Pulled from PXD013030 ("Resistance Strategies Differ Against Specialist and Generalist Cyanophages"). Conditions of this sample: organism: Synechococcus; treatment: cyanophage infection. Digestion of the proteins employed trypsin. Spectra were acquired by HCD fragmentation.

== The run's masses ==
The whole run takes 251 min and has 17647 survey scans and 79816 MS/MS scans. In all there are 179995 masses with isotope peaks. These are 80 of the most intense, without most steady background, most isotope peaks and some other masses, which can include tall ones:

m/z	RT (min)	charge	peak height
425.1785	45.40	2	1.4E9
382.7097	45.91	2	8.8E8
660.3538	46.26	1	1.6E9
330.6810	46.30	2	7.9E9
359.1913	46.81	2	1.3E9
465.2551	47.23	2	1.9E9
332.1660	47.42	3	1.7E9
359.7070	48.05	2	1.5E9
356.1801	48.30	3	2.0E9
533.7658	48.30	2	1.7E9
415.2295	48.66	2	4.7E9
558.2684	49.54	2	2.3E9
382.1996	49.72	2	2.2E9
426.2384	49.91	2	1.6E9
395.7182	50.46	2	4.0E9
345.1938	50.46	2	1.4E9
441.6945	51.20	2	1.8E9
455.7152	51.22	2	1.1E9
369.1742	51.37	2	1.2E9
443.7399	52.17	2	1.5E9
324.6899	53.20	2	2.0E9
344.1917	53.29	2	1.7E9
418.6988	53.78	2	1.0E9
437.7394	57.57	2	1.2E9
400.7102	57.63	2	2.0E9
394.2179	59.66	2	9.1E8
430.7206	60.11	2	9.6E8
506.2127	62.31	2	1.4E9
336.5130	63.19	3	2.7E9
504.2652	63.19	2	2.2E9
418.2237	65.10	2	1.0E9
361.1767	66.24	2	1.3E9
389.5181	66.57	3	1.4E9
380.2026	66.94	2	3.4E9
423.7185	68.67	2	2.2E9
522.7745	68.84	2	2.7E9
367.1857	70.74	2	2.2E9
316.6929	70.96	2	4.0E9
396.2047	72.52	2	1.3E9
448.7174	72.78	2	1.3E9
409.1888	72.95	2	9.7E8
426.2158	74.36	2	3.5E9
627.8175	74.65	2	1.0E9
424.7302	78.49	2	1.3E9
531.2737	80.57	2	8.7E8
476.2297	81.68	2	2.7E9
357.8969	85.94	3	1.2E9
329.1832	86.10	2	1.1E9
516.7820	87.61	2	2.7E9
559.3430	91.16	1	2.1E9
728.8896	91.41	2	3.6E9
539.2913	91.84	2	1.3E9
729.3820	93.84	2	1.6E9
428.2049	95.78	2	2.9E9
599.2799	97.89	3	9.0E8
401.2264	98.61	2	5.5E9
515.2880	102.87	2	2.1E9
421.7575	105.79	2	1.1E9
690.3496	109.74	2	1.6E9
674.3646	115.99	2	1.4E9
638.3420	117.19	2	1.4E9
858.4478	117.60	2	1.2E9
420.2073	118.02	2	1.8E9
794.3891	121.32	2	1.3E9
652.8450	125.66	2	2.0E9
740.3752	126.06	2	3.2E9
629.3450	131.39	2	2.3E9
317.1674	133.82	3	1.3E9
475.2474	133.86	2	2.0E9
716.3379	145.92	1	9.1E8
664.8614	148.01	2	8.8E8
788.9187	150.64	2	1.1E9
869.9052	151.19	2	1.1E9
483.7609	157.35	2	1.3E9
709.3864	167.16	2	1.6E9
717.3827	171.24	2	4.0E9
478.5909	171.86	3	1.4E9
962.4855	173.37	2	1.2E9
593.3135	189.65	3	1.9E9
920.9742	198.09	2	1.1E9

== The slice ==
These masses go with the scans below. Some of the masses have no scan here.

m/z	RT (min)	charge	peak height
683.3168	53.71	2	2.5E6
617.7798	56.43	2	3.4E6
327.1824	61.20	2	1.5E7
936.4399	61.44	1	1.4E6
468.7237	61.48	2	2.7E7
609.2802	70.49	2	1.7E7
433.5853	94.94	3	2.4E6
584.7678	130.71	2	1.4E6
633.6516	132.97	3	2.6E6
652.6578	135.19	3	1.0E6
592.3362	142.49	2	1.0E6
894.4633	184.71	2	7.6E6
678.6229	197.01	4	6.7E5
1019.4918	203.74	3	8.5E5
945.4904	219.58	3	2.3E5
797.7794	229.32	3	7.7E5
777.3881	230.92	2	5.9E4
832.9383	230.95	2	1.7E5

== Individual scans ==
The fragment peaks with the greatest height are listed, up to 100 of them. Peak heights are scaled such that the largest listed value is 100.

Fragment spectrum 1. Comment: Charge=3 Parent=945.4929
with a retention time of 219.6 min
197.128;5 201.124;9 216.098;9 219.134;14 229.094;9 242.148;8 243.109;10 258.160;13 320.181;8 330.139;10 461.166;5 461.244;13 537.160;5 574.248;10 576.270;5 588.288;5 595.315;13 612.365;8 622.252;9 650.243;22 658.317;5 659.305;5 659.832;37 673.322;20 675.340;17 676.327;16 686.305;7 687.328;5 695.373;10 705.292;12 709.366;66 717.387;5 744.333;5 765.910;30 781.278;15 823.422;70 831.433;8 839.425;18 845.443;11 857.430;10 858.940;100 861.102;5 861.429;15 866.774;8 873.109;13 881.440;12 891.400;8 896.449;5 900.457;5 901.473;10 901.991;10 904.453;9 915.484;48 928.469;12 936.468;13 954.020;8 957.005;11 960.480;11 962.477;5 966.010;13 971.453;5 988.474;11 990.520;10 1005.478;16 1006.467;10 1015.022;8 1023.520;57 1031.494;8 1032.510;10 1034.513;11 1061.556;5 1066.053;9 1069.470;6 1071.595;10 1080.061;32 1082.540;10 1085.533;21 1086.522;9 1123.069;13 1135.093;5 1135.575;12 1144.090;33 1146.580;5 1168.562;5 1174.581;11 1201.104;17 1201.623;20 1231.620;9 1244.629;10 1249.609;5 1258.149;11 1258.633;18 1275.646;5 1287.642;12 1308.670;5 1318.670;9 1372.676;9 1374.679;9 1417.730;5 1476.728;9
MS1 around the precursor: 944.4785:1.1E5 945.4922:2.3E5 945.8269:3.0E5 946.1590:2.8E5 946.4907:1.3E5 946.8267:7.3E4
Labelled peaks:
mz,ion
219.134,y2
320.181,y3
676.327,y6
1005.478,y9
612.365,b5
990.520,b9
1061.556,b10
595.315,b11++
1318.670,b12
659.832,b12++
1417.730,b13
709.366,b13++
765.910,b14++
823.422,b15++
858.940,b16++
915.484,b17++
966.010,b18++
1023.520,b19++
1080.061,b20++
1144.090,b21++
1201.104,b22++
1258.149,b23++
1308.670,b24++
201.124,y2-H2O
658.317,y6-H2O
659.305,y6-NH3
988.474,y9-NH3
957.005,b18-H2O++
1015.022,b19-NH3++
1135.093,b21-H2O++
1135.575,b21-NH3++
1249.609,b23-NH3++
258.160,a2
216.098,internal-NT
229.094,internal-NN
242.148,internal-LQ
243.109,internal-QN
330.139,internal-NNT
Sequences that fit: {"WVAVRPSGHAQEVLDAITDLQNNTSI": "fairly high"}

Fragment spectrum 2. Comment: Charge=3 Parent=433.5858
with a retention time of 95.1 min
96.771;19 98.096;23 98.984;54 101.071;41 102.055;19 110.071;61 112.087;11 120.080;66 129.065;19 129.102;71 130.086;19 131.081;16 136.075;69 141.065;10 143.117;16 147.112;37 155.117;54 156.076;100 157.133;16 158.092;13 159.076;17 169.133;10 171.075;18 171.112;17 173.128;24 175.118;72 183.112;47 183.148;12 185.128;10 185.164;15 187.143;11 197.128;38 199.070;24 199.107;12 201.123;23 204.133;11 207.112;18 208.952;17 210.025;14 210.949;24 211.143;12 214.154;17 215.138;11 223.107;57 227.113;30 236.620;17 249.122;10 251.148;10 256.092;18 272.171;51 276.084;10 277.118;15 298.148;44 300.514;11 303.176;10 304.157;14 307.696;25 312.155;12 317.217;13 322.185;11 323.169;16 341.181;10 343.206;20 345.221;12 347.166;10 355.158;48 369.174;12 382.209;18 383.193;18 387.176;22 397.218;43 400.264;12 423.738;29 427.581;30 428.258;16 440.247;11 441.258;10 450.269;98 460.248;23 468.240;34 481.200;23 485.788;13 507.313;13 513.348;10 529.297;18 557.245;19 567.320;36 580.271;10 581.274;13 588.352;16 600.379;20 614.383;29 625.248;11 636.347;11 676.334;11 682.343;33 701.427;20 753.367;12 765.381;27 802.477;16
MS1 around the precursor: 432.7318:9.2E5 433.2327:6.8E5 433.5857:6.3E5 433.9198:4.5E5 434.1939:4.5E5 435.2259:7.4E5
Labelled peaks:
mz,ion
175.118,y1
272.171,y2
400.264,y3
513.348,y4
600.379,y5
701.427,y6
802.477,y7
450.269,y8++
485.788,y9++
529.297,y10++
158.092,y1-NH3
441.258,y8-H2O++
312.155,b3-NH3
382.209,b4-H2O
383.193,b4-NH3
682.343,b7-NH3
101.071,a1
214.154,a2
427.581,prec-H2O+++
112.087,Imm-R-NH3
Sequences that fit: {"QLSAPTTSLKPR": "high"}

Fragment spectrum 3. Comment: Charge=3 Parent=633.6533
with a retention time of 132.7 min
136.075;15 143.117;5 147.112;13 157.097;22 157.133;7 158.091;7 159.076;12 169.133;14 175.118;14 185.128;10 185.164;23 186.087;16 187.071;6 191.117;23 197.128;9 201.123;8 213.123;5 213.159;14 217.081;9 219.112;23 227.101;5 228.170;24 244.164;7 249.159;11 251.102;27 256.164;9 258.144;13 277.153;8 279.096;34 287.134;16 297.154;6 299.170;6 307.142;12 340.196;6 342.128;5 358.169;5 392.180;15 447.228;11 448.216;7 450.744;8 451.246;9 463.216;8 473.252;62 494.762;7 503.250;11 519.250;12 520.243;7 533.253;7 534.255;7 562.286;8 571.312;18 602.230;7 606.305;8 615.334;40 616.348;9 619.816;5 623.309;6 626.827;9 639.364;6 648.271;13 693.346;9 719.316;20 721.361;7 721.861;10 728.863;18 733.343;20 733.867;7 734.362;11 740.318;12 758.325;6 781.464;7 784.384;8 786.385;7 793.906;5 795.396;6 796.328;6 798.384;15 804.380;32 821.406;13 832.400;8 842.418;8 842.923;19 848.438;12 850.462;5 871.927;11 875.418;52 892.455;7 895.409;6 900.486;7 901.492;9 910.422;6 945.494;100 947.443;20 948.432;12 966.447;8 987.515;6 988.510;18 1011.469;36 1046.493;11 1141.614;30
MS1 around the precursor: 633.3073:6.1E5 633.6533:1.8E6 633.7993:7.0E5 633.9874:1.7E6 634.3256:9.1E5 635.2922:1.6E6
Labelled peaks:
mz,ion
147.112,y1
307.142,y2
606.305,y4
848.438,y6
945.494,y7
473.252,y7++
1141.614,y9
571.312,y9++
693.346,y11++
728.863,y12++
821.406,y14++
871.927,y15++
157.097,b2
258.144,b3
758.325,b8
626.827,y10-H2O++
784.384,y13-NH3++
297.154,b4-H2O
740.318,b8-H2O
287.134,internal-TGQ
340.196,internal-PGK[Carbamidomethyl]
342.128,internal-DEP
358.169,internal-TGQA
Sequences that fit: {"GVTGQADEPVPGK[Carbamidomethyl]WIC[Carbamidomethyl]K": "medium"}

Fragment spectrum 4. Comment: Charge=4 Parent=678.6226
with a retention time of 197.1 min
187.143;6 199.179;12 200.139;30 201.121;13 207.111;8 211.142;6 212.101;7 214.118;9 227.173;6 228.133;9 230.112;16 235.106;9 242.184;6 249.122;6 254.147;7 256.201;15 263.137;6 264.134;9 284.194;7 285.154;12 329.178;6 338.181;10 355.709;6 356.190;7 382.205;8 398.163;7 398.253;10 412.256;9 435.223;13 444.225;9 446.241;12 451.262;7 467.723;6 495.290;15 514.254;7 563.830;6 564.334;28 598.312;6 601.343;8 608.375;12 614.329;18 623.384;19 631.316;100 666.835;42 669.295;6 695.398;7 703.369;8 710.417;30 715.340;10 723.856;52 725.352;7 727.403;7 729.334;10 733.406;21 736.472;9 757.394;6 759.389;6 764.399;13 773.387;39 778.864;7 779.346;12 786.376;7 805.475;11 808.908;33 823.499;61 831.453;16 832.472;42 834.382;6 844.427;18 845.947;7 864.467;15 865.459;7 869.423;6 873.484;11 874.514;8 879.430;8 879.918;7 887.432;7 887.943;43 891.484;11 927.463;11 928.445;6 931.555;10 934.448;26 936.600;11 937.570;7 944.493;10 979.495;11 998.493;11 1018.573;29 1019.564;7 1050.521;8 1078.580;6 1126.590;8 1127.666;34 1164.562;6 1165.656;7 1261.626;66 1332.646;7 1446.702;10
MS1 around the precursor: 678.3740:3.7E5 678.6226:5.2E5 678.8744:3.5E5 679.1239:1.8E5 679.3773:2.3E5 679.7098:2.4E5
Labelled peaks:
mz,ion
338.181,y2
451.262,y3
614.329,y4
727.403,y5
864.467,y6
979.495,y7
1050.521,y8
1164.562,y9
1261.626,y10
631.316,y10++
1332.646,y11
666.835,y11++
1446.702,y12
723.856,y12++
773.387,y13++
808.908,y14++
844.427,y15++
887.943,y16++
944.493,y17++
201.121,b2
710.417,b8
355.709,b8++
823.499,b9
412.256,b9++
715.340,y12-NH3++
879.430,y16-NH3++
199.179,internal-LI-CO
212.101,internal-PN
214.118,internal-VN
227.173,internal-LI
228.133,internal-GGL
230.112,internal-SAA
242.184,internal-LK
284.194,internal-LGL
285.154,internal-AVN
329.178,internal-SAAV
356.190,internal-AAVN
382.205,internal-VNAP
398.163,internal-PNAD
495.290,internal-PGGLGL
Sequences that fit: {"SLKPGGLGLISAAVNAPNADHIYLYR with an M+1 precursor": "high"}

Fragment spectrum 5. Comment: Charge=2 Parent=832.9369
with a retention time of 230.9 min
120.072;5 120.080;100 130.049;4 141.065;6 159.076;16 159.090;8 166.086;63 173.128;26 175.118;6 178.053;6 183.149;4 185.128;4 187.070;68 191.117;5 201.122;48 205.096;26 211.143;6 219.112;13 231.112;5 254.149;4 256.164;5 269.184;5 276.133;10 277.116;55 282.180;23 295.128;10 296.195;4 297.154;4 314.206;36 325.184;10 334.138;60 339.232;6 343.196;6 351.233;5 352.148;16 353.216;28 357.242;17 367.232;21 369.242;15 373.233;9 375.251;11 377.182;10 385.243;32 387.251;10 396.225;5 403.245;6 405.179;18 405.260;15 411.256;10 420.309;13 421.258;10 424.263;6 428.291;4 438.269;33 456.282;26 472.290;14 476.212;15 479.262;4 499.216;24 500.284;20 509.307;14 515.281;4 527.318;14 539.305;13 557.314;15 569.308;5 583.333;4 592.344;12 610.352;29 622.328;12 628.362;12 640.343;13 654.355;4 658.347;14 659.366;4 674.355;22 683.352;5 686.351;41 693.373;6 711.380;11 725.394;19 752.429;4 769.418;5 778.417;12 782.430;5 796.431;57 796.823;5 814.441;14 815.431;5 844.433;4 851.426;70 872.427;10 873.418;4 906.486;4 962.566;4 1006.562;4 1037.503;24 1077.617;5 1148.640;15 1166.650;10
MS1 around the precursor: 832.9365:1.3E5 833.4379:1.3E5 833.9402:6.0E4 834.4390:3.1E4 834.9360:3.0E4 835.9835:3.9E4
Labelled peaks:
mz,ion
166.086,y1
295.128,y2
352.148,y3
499.216,y4
851.426,y8
1037.503,y9
201.122,b2
314.206,b3
385.243,b4
456.282,b5
527.318,b6
628.362,b7
814.441,b8
1166.650,b12
277.116,y2-H2O
334.138,y3-H2O
296.195,b3-H2O
367.232,b4-H2O
438.269,b5-H2O
509.307,b6-H2O
610.352,b7-H2O
796.431,b8-H2O
1006.562,b10-H2O
1148.640,b12-H2O
173.128,a2
159.076,internal-GE-CO
183.149,internal-PL-CO
185.128,internal-LA
187.070,internal-GE
191.117,internal-AF-CO
205.096,internal-FG
211.143,internal-PL
219.112,internal-AF
256.164,internal-LAA
276.133,internal-AFG
282.180,internal-PLA
353.216,internal-PLAA
500.284,internal-PLAAF
120.080,Imm-F
159.090,Imm-W
Sequences that fit: {"SLLAAATWPLAAFGEF": "high"}

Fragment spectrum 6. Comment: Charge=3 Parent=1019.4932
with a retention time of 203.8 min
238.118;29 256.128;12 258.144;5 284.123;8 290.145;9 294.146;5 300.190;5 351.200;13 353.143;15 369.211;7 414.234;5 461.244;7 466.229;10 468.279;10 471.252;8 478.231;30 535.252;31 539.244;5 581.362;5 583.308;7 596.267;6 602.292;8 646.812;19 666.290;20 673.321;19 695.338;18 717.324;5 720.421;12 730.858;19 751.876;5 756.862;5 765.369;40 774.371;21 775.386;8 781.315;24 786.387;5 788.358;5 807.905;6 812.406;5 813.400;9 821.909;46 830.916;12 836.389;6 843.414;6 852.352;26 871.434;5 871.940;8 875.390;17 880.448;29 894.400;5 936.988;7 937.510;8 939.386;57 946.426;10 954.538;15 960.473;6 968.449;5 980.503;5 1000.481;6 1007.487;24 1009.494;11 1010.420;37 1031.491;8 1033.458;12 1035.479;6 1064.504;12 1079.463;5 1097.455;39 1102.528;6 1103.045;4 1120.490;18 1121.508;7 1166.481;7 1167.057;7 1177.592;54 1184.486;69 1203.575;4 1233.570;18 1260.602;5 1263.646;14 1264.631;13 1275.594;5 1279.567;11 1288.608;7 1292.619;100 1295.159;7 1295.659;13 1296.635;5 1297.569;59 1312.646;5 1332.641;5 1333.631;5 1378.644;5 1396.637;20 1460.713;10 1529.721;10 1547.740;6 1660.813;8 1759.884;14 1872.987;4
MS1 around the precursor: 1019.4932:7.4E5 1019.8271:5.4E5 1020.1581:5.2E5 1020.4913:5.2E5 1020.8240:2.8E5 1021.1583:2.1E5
Labelled peaks:
mz,ion
294.146,y2
478.231,y4
535.252,y5
666.290,y6
781.315,y7
852.352,y8
939.386,y9
1010.420,y10
1097.455,y11
1184.486,y12
1297.569,y13
1396.637,y14
258.144,b3
894.400,b9
1007.487,b10
1064.504,b11
1177.592,b12
1292.619,b13
646.812,b13++
695.338,b14++
1460.713,b15
730.858,b15++
1547.740,b16
774.371,b16++
1660.813,b17
830.916,b17++
1759.884,b18
880.448,b18++
1872.987,b19
936.988,b19++
980.503,b20++
1103.045,b23++
414.234,y4-CH4SO
471.252,y5-CH4SO
602.292,y6-CH4SO
717.324,y7-CH4SO
788.358,y8-CH4SO
875.390,y9-CH4SO
946.426,y10-CH4SO
1033.458,y11-CH4SO
1120.490,y12-CH4SO
1166.481,y12-H2O
1233.570,y13-CH4SO
1279.567,y13-H2O
1332.641,y14-CH4SO
1378.644,y14-H2O
1275.594,b13-NH3
1529.721,b16-H2O
765.369,b16-H2O++
821.909,b17-H2O++
871.434,b18-H2O++
871.940,b18-NH3++
238.118,internal-PAS-H2O
256.128,internal-PAS
284.123,internal-DPA
300.190,internal-SLV
369.211,internal-PASL
468.279,internal-PASLV
581.362,internal-PASLVI
Sequences that fit: {"SAVANAEHNLGLDPASLVISSASADMGPSM[Oxidation]K": "high"}

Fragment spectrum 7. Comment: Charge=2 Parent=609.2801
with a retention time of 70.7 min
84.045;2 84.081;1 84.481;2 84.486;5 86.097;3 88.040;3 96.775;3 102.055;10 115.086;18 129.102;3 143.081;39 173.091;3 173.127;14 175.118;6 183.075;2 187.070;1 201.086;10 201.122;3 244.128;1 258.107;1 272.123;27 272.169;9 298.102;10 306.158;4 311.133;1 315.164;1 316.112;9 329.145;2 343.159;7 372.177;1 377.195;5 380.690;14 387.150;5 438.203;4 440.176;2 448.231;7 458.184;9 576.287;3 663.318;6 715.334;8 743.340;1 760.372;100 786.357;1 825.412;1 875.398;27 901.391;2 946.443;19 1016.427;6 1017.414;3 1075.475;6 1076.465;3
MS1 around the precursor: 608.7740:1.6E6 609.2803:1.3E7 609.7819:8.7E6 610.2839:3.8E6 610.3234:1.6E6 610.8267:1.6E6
Labelled peaks:
mz,ion
175.118,y1
306.158,y2
377.195,y3
448.231,y4
576.287,y5
663.318,y6
760.372,y7
380.690,y7++
875.398,y8
438.203,y8++
946.443,y9
1075.475,y10
143.081,b2
272.123,b3
343.159,b4
458.184,b5
743.340,y7-NH3
372.177,y7-NH3++
440.176,b5-H2O
115.086,a2
244.128,a3
315.164,a4
173.091,internal-AE-CO
183.075,internal-AE-H2O
187.070,internal-AD
201.086,internal-AE
298.102,internal-EAD-H2O
316.112,internal-EAD
387.150,internal-AEAD
84.045,Imm-E-H2O
88.040,Imm-D
102.055,Imm-E
Sequences that fit: {"AAEADPSQAAMR": "high"}

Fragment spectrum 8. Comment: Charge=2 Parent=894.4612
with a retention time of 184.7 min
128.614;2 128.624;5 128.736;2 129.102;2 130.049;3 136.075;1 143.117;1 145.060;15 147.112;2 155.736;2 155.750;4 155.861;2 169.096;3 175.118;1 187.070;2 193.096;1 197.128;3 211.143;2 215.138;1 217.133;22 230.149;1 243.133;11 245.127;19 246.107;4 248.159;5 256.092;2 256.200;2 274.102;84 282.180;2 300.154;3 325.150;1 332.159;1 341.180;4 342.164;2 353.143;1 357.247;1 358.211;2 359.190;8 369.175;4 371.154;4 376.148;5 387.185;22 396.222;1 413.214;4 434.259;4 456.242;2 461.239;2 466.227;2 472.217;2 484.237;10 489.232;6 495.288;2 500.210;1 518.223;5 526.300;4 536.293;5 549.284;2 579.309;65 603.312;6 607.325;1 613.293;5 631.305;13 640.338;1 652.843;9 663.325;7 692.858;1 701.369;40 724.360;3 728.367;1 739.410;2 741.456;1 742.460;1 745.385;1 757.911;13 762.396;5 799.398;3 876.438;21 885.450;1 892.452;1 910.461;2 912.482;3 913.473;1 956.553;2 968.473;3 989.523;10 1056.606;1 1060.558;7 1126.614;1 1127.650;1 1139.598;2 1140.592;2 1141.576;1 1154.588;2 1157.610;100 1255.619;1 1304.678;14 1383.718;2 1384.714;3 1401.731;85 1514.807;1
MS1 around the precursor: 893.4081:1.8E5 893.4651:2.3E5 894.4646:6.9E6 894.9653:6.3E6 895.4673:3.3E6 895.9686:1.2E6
Labelled peaks:
mz,ion
147.112,y1
248.159,y2
434.259,y4
549.284,y5
663.325,y6
762.396,y7
876.438,y8
989.523,y9
1060.558,y10
1157.610,y11
579.309,y11++
1304.678,y12
652.843,y12++
1401.731,y13
701.369,y13++
1514.807,y14
757.911,y14++
145.060,b2
274.102,b3
387.185,b4
484.237,b5
631.305,b6
799.398,b8
912.482,b9
129.102,y1-H2O
230.149,y2-H2O
1139.598,y11-H2O
1140.592,y11-NH3
1383.718,y13-H2O
1384.714,y13-NH3
692.858,y13-NH3++
256.092,b3-H2O
369.175,b4-H2O
466.227,b5-H2O
613.293,b6-H2O
246.107,a3
359.190,a4
456.242,a5
603.312,a6
885.450,prec-H2O++
169.096,internal-PA
187.070,internal-GE
211.143,internal-LP
215.138,internal-EL-CO
217.133,internal-PF-CO
243.133,internal-EL
245.127,internal-PF
282.180,internal-PAI
300.154,internal-GEL
358.211,internal-LPF
396.222,internal-PAIN
413.214,internal-PFPA
495.288,internal-PAINV
526.300,internal-PFPAI
640.338,internal-PFPAIN
Sequences that fit: {"SGELPFPAINVNDSVTK": "high"}

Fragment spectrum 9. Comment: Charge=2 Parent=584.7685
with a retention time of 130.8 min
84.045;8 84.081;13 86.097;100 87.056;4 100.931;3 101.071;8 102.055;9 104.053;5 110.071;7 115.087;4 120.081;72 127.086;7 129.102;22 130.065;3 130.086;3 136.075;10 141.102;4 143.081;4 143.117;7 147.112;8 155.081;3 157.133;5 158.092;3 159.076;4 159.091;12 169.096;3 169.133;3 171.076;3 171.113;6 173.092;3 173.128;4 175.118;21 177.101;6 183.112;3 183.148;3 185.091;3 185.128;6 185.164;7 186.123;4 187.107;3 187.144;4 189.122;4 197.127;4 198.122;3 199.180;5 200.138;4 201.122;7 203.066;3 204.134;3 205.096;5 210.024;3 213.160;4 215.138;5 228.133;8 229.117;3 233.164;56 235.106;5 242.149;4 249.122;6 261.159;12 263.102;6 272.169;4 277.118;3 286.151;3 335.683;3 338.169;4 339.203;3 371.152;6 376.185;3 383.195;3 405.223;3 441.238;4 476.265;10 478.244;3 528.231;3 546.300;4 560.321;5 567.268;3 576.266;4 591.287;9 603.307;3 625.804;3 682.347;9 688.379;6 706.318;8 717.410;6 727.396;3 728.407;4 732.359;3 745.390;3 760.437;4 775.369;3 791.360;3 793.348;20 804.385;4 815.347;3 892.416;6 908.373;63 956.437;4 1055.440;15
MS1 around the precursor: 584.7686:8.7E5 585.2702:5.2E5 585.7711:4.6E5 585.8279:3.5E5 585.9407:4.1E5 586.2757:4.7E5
Labelled peaks:
mz,ion
175.118,y1
405.223,y3
476.265,y4
591.287,y5
706.318,y6
793.348,y7
908.373,y8
1055.440,y9
528.231,y9++
261.159,b2
376.185,b3
158.092,y1-NH3
233.164,a2
203.066,internal-DS
235.106,internal-FD-CO
263.102,internal-FD
86.097,Imm-L/I
104.053,Imm-M
120.081,Imm-F
Sequences that fit: {"LFDSDDAMVR": "high"}

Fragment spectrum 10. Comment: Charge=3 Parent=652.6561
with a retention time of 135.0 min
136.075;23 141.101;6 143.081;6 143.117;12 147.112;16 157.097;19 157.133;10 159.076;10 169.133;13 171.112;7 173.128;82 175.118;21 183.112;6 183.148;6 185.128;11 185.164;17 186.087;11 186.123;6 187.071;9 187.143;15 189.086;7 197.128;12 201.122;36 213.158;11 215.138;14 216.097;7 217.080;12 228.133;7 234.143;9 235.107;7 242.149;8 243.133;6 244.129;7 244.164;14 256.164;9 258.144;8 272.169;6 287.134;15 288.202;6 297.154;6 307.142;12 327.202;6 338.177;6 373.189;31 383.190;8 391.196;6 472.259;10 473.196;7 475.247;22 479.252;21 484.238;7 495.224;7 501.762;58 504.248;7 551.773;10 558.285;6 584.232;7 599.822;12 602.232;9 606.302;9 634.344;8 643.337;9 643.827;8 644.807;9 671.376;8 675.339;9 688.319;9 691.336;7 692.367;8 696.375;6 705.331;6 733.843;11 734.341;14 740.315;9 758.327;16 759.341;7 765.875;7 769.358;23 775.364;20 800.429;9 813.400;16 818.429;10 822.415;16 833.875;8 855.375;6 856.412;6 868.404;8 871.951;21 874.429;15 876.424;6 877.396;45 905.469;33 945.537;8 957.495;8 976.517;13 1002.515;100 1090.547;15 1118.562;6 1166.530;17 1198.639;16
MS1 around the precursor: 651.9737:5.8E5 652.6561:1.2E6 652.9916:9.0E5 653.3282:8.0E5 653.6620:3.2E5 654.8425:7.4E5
Labelled peaks:
mz,ion
147.112,y1
307.142,y2
606.302,y4
905.469,y6
1002.515,y7
501.762,y7++
1198.639,y9
599.822,y9++
157.097,b2
258.144,b3
758.327,b8
855.375,b9
297.154,b4-H2O
740.315,b8-H2O
287.134,internal-TGQ
696.375,internal-PGK[Glutaryl]WI
Sequences that fit: {"GVTGQADEPVPGK[Glutaryl]WIC[Carbamidomethyl]K": "fairly high"}

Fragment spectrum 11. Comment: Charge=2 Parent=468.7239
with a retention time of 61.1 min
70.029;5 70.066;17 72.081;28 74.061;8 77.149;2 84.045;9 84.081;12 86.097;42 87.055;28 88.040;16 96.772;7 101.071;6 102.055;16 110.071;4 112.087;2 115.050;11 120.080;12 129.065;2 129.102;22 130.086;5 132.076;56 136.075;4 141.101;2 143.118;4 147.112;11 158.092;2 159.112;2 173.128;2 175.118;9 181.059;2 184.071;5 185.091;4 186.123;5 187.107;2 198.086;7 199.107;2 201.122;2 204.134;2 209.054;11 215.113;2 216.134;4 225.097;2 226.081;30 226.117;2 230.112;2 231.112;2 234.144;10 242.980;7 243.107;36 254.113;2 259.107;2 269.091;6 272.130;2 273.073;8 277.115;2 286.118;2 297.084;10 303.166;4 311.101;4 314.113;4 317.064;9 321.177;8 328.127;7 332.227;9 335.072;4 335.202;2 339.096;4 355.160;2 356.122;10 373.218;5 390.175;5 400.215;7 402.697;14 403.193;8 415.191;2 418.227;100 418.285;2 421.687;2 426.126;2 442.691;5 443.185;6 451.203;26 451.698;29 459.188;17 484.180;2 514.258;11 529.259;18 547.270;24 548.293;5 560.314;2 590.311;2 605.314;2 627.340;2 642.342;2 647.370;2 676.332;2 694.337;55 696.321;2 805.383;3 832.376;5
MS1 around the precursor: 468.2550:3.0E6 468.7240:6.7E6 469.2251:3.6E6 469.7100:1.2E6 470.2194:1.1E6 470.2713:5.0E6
Labelled peaks:
mz,ion
147.112,y1
234.144,y2
321.177,y3
418.227,y4
547.270,y5
694.337,y6
243.107,b2
390.175,b3
129.102,y1-H2O
130.086,y1-NH3
216.134,y2-H2O
303.166,y3-H2O
400.215,y4-H2O
529.259,y5-H2O
676.332,y6-H2O
402.697,y7-H2O++
225.097,b2-H2O
226.081,b2-NH3
87.055,a1
215.113,a2
185.091,internal-PS
259.107,internal-FE-H2O
277.115,internal-FE
70.066,Imm-P
84.045,Imm-E-H2O
84.081,Imm-K-NH3
101.071,Imm-Q
102.055,Imm-E
120.080,Imm-F
Sequences that fit: {"NQFEPSSK": "high"}

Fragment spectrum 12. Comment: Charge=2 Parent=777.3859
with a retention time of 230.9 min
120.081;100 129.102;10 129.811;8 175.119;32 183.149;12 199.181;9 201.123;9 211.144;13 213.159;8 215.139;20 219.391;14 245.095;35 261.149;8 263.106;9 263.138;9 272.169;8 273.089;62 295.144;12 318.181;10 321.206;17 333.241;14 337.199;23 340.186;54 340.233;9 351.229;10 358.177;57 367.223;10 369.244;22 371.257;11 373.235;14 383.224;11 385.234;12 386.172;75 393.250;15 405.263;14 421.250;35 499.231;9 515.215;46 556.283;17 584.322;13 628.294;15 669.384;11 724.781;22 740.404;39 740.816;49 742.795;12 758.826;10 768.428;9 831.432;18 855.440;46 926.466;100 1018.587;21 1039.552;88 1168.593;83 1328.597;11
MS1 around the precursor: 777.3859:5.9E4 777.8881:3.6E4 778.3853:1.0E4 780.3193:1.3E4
Labelled peaks:
mz,ion
175.119,y1
556.283,y4
740.404,y6
855.440,y7
926.466,y8
1039.552,y9
1168.593,y10
273.089,b2
386.172,b3
515.215,b4
628.294,b5
245.095,a2
358.177,a3
183.149,internal-PL-CO
201.123,internal-LS
211.144,internal-PL
295.144,internal-FF
340.186,internal-PLE
120.081,Imm-F
Sequences that fit: {"[Formyl]-M[Oxidation]PLEIADALSFFR": "medium", "[Formyl]-MP[Oxidation]LEIADALSFFR": "very low"}

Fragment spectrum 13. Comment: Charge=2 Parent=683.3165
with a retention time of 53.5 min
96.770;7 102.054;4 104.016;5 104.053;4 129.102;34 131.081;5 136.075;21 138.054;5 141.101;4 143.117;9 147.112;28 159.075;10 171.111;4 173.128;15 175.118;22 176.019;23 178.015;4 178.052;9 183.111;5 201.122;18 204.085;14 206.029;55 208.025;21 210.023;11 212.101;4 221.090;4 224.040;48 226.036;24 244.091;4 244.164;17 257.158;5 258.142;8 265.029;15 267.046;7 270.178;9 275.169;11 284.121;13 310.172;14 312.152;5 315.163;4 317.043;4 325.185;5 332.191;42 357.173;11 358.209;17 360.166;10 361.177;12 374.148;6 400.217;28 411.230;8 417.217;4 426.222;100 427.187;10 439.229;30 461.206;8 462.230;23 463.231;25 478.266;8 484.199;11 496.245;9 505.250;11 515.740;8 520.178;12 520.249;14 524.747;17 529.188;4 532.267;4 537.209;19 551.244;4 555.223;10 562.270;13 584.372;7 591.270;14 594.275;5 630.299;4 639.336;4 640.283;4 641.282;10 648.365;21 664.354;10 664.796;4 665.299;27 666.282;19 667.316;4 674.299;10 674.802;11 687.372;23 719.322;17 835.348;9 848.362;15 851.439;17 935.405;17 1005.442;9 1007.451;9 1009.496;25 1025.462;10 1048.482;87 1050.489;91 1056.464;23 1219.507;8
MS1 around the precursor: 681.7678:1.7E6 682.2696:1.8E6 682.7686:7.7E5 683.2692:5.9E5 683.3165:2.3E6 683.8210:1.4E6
Labelled peaks: -
Sequences that fit: no reliable match

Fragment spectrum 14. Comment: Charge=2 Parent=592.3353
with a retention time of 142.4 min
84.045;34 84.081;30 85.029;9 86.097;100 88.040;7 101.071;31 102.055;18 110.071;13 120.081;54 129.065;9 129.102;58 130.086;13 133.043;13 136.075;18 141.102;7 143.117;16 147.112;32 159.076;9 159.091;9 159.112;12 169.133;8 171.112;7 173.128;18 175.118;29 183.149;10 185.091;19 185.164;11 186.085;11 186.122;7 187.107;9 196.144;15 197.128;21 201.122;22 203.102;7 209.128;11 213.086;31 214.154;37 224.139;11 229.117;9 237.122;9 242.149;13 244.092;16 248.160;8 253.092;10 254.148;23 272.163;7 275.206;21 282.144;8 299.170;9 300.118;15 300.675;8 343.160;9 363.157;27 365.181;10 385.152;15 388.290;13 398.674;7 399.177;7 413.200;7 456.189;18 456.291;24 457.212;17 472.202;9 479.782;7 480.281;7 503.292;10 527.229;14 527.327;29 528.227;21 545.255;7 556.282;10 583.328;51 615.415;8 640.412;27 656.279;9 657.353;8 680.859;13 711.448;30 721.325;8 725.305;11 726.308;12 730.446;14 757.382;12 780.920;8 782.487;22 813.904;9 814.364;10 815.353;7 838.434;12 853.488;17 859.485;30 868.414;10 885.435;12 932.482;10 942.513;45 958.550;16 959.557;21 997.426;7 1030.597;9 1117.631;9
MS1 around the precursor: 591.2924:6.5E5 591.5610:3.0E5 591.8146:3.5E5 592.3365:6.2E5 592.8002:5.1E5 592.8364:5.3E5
Labelled peaks:
mz,ion
175.118,y1
456.291,y4
527.327,y5
640.412,y6
711.448,y7
782.487,y8
942.513,y9
242.149,b2
224.139,b2-H2O
385.152,b3-NH3
456.189,b4-NH3
527.229,b5-NH3
101.071,a1
214.154,a2
583.328,prec-H2O++
84.045,Imm-Q-NH3
86.097,Imm-L/I
133.043,Imm-C(cam)
Sequences that fit: {"QIC[Carbamidomethyl]AALAPALR": "high"}

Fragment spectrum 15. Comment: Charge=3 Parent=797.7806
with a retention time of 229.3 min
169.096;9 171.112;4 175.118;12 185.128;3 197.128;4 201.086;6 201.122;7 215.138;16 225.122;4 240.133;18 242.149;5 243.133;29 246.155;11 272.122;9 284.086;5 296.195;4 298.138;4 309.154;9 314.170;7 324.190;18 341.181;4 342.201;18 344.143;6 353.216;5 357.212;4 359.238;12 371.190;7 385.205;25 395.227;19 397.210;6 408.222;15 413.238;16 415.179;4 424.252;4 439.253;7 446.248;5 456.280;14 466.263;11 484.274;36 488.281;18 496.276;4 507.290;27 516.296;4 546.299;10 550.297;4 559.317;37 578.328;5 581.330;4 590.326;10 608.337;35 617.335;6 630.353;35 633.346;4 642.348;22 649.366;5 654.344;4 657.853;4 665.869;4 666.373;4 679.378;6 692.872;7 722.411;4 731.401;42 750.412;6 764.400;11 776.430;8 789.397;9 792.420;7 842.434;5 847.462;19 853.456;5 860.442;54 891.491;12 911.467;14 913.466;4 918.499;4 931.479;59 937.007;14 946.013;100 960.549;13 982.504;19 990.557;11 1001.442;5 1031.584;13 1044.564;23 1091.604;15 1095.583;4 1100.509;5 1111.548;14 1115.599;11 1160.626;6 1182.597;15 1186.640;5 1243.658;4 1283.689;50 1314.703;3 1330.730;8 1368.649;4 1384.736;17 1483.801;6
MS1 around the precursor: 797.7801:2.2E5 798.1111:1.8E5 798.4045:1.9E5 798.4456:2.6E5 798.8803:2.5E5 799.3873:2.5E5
Labelled peaks: -
Sequences that fit: no peptide assigned

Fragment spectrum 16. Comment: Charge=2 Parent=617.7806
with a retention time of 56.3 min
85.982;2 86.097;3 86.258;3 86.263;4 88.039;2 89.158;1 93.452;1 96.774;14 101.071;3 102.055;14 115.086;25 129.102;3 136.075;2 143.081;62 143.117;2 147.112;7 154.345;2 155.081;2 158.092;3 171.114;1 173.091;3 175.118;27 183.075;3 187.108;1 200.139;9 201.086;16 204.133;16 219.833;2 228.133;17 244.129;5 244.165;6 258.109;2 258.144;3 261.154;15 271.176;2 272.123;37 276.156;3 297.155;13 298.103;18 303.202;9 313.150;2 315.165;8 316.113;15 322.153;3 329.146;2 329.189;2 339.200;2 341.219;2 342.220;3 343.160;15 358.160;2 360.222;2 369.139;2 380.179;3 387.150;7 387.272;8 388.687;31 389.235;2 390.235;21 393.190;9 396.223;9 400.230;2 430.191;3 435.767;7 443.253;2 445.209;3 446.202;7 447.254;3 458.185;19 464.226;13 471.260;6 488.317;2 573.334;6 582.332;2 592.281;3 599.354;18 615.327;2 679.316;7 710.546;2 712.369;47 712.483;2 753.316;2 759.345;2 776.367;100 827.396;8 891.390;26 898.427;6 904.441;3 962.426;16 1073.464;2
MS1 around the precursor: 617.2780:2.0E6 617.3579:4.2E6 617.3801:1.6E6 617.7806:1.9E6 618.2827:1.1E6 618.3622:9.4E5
Labelled peaks:
mz,ion
175.118,y1
322.153,y2
393.190,y3
464.226,y4
592.281,y5
679.316,y6
776.367,y7
388.687,y7++
891.390,y8
446.202,y8++
962.426,y9
143.081,b2
272.123,b3
343.160,b4
458.185,b5
158.092,y1-NH3
329.189,y3-CH4SO
400.230,y4-CH4SO
712.369,y7-CH4SO
759.345,y7-NH3
827.396,y8-CH4SO
898.427,y9-CH4SO
1073.464,y10-H2O
115.086,a2
244.129,a3
315.165,a4
430.191,a5
173.091,internal-AE-CO
183.075,internal-AE-H2O
201.086,internal-AE
298.103,internal-EAD-H2O
313.150,internal-PSQ
316.113,internal-EAD
387.150,internal-AEAD
88.039,Imm-D
101.071,Imm-Q
102.055,Imm-E
Sequences that fit: {"AAEADPSQAAM[Oxidation]R with an M+1 precursor": "high"}

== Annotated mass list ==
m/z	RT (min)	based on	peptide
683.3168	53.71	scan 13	unlabelled
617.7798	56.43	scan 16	AAEADPSQAAM[Oxidation]R with an M+1 precursor
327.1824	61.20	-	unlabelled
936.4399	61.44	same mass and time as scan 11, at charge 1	NQFEPSSK
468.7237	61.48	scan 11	NQFEPSSK
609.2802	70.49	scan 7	AAEADPSQAAMR
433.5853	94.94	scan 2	QLSAPTTSLKPR
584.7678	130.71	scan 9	LFDSDDAMVR
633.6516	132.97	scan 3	GVTGQADEPVPGK[Carbamidomethyl]WIC[Carbamidomethyl]K (uncertain)
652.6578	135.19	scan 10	GVTGQADEPVPGK[Glutaryl]WIC[Carbamidomethyl]K
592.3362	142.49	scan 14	QIC[Carbamidomethyl]AALAPALR
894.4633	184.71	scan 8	SGELPFPAINVNDSVTK
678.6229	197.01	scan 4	SLKPGGLGLISAAVNAPNADHIYLYR with an M+1 precursor
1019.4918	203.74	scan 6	SAVANAEHNLGLDPASLVISSASADMGPSM[Oxidation]K
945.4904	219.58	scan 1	WVAVRPSGHAQEVLDAITDLQNNTSI
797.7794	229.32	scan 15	unlabelled
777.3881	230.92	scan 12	[Formyl]-M[Oxidation]PLEIADALSFFR (site uncertain)
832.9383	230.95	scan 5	SLLAAATWPLAAFGEF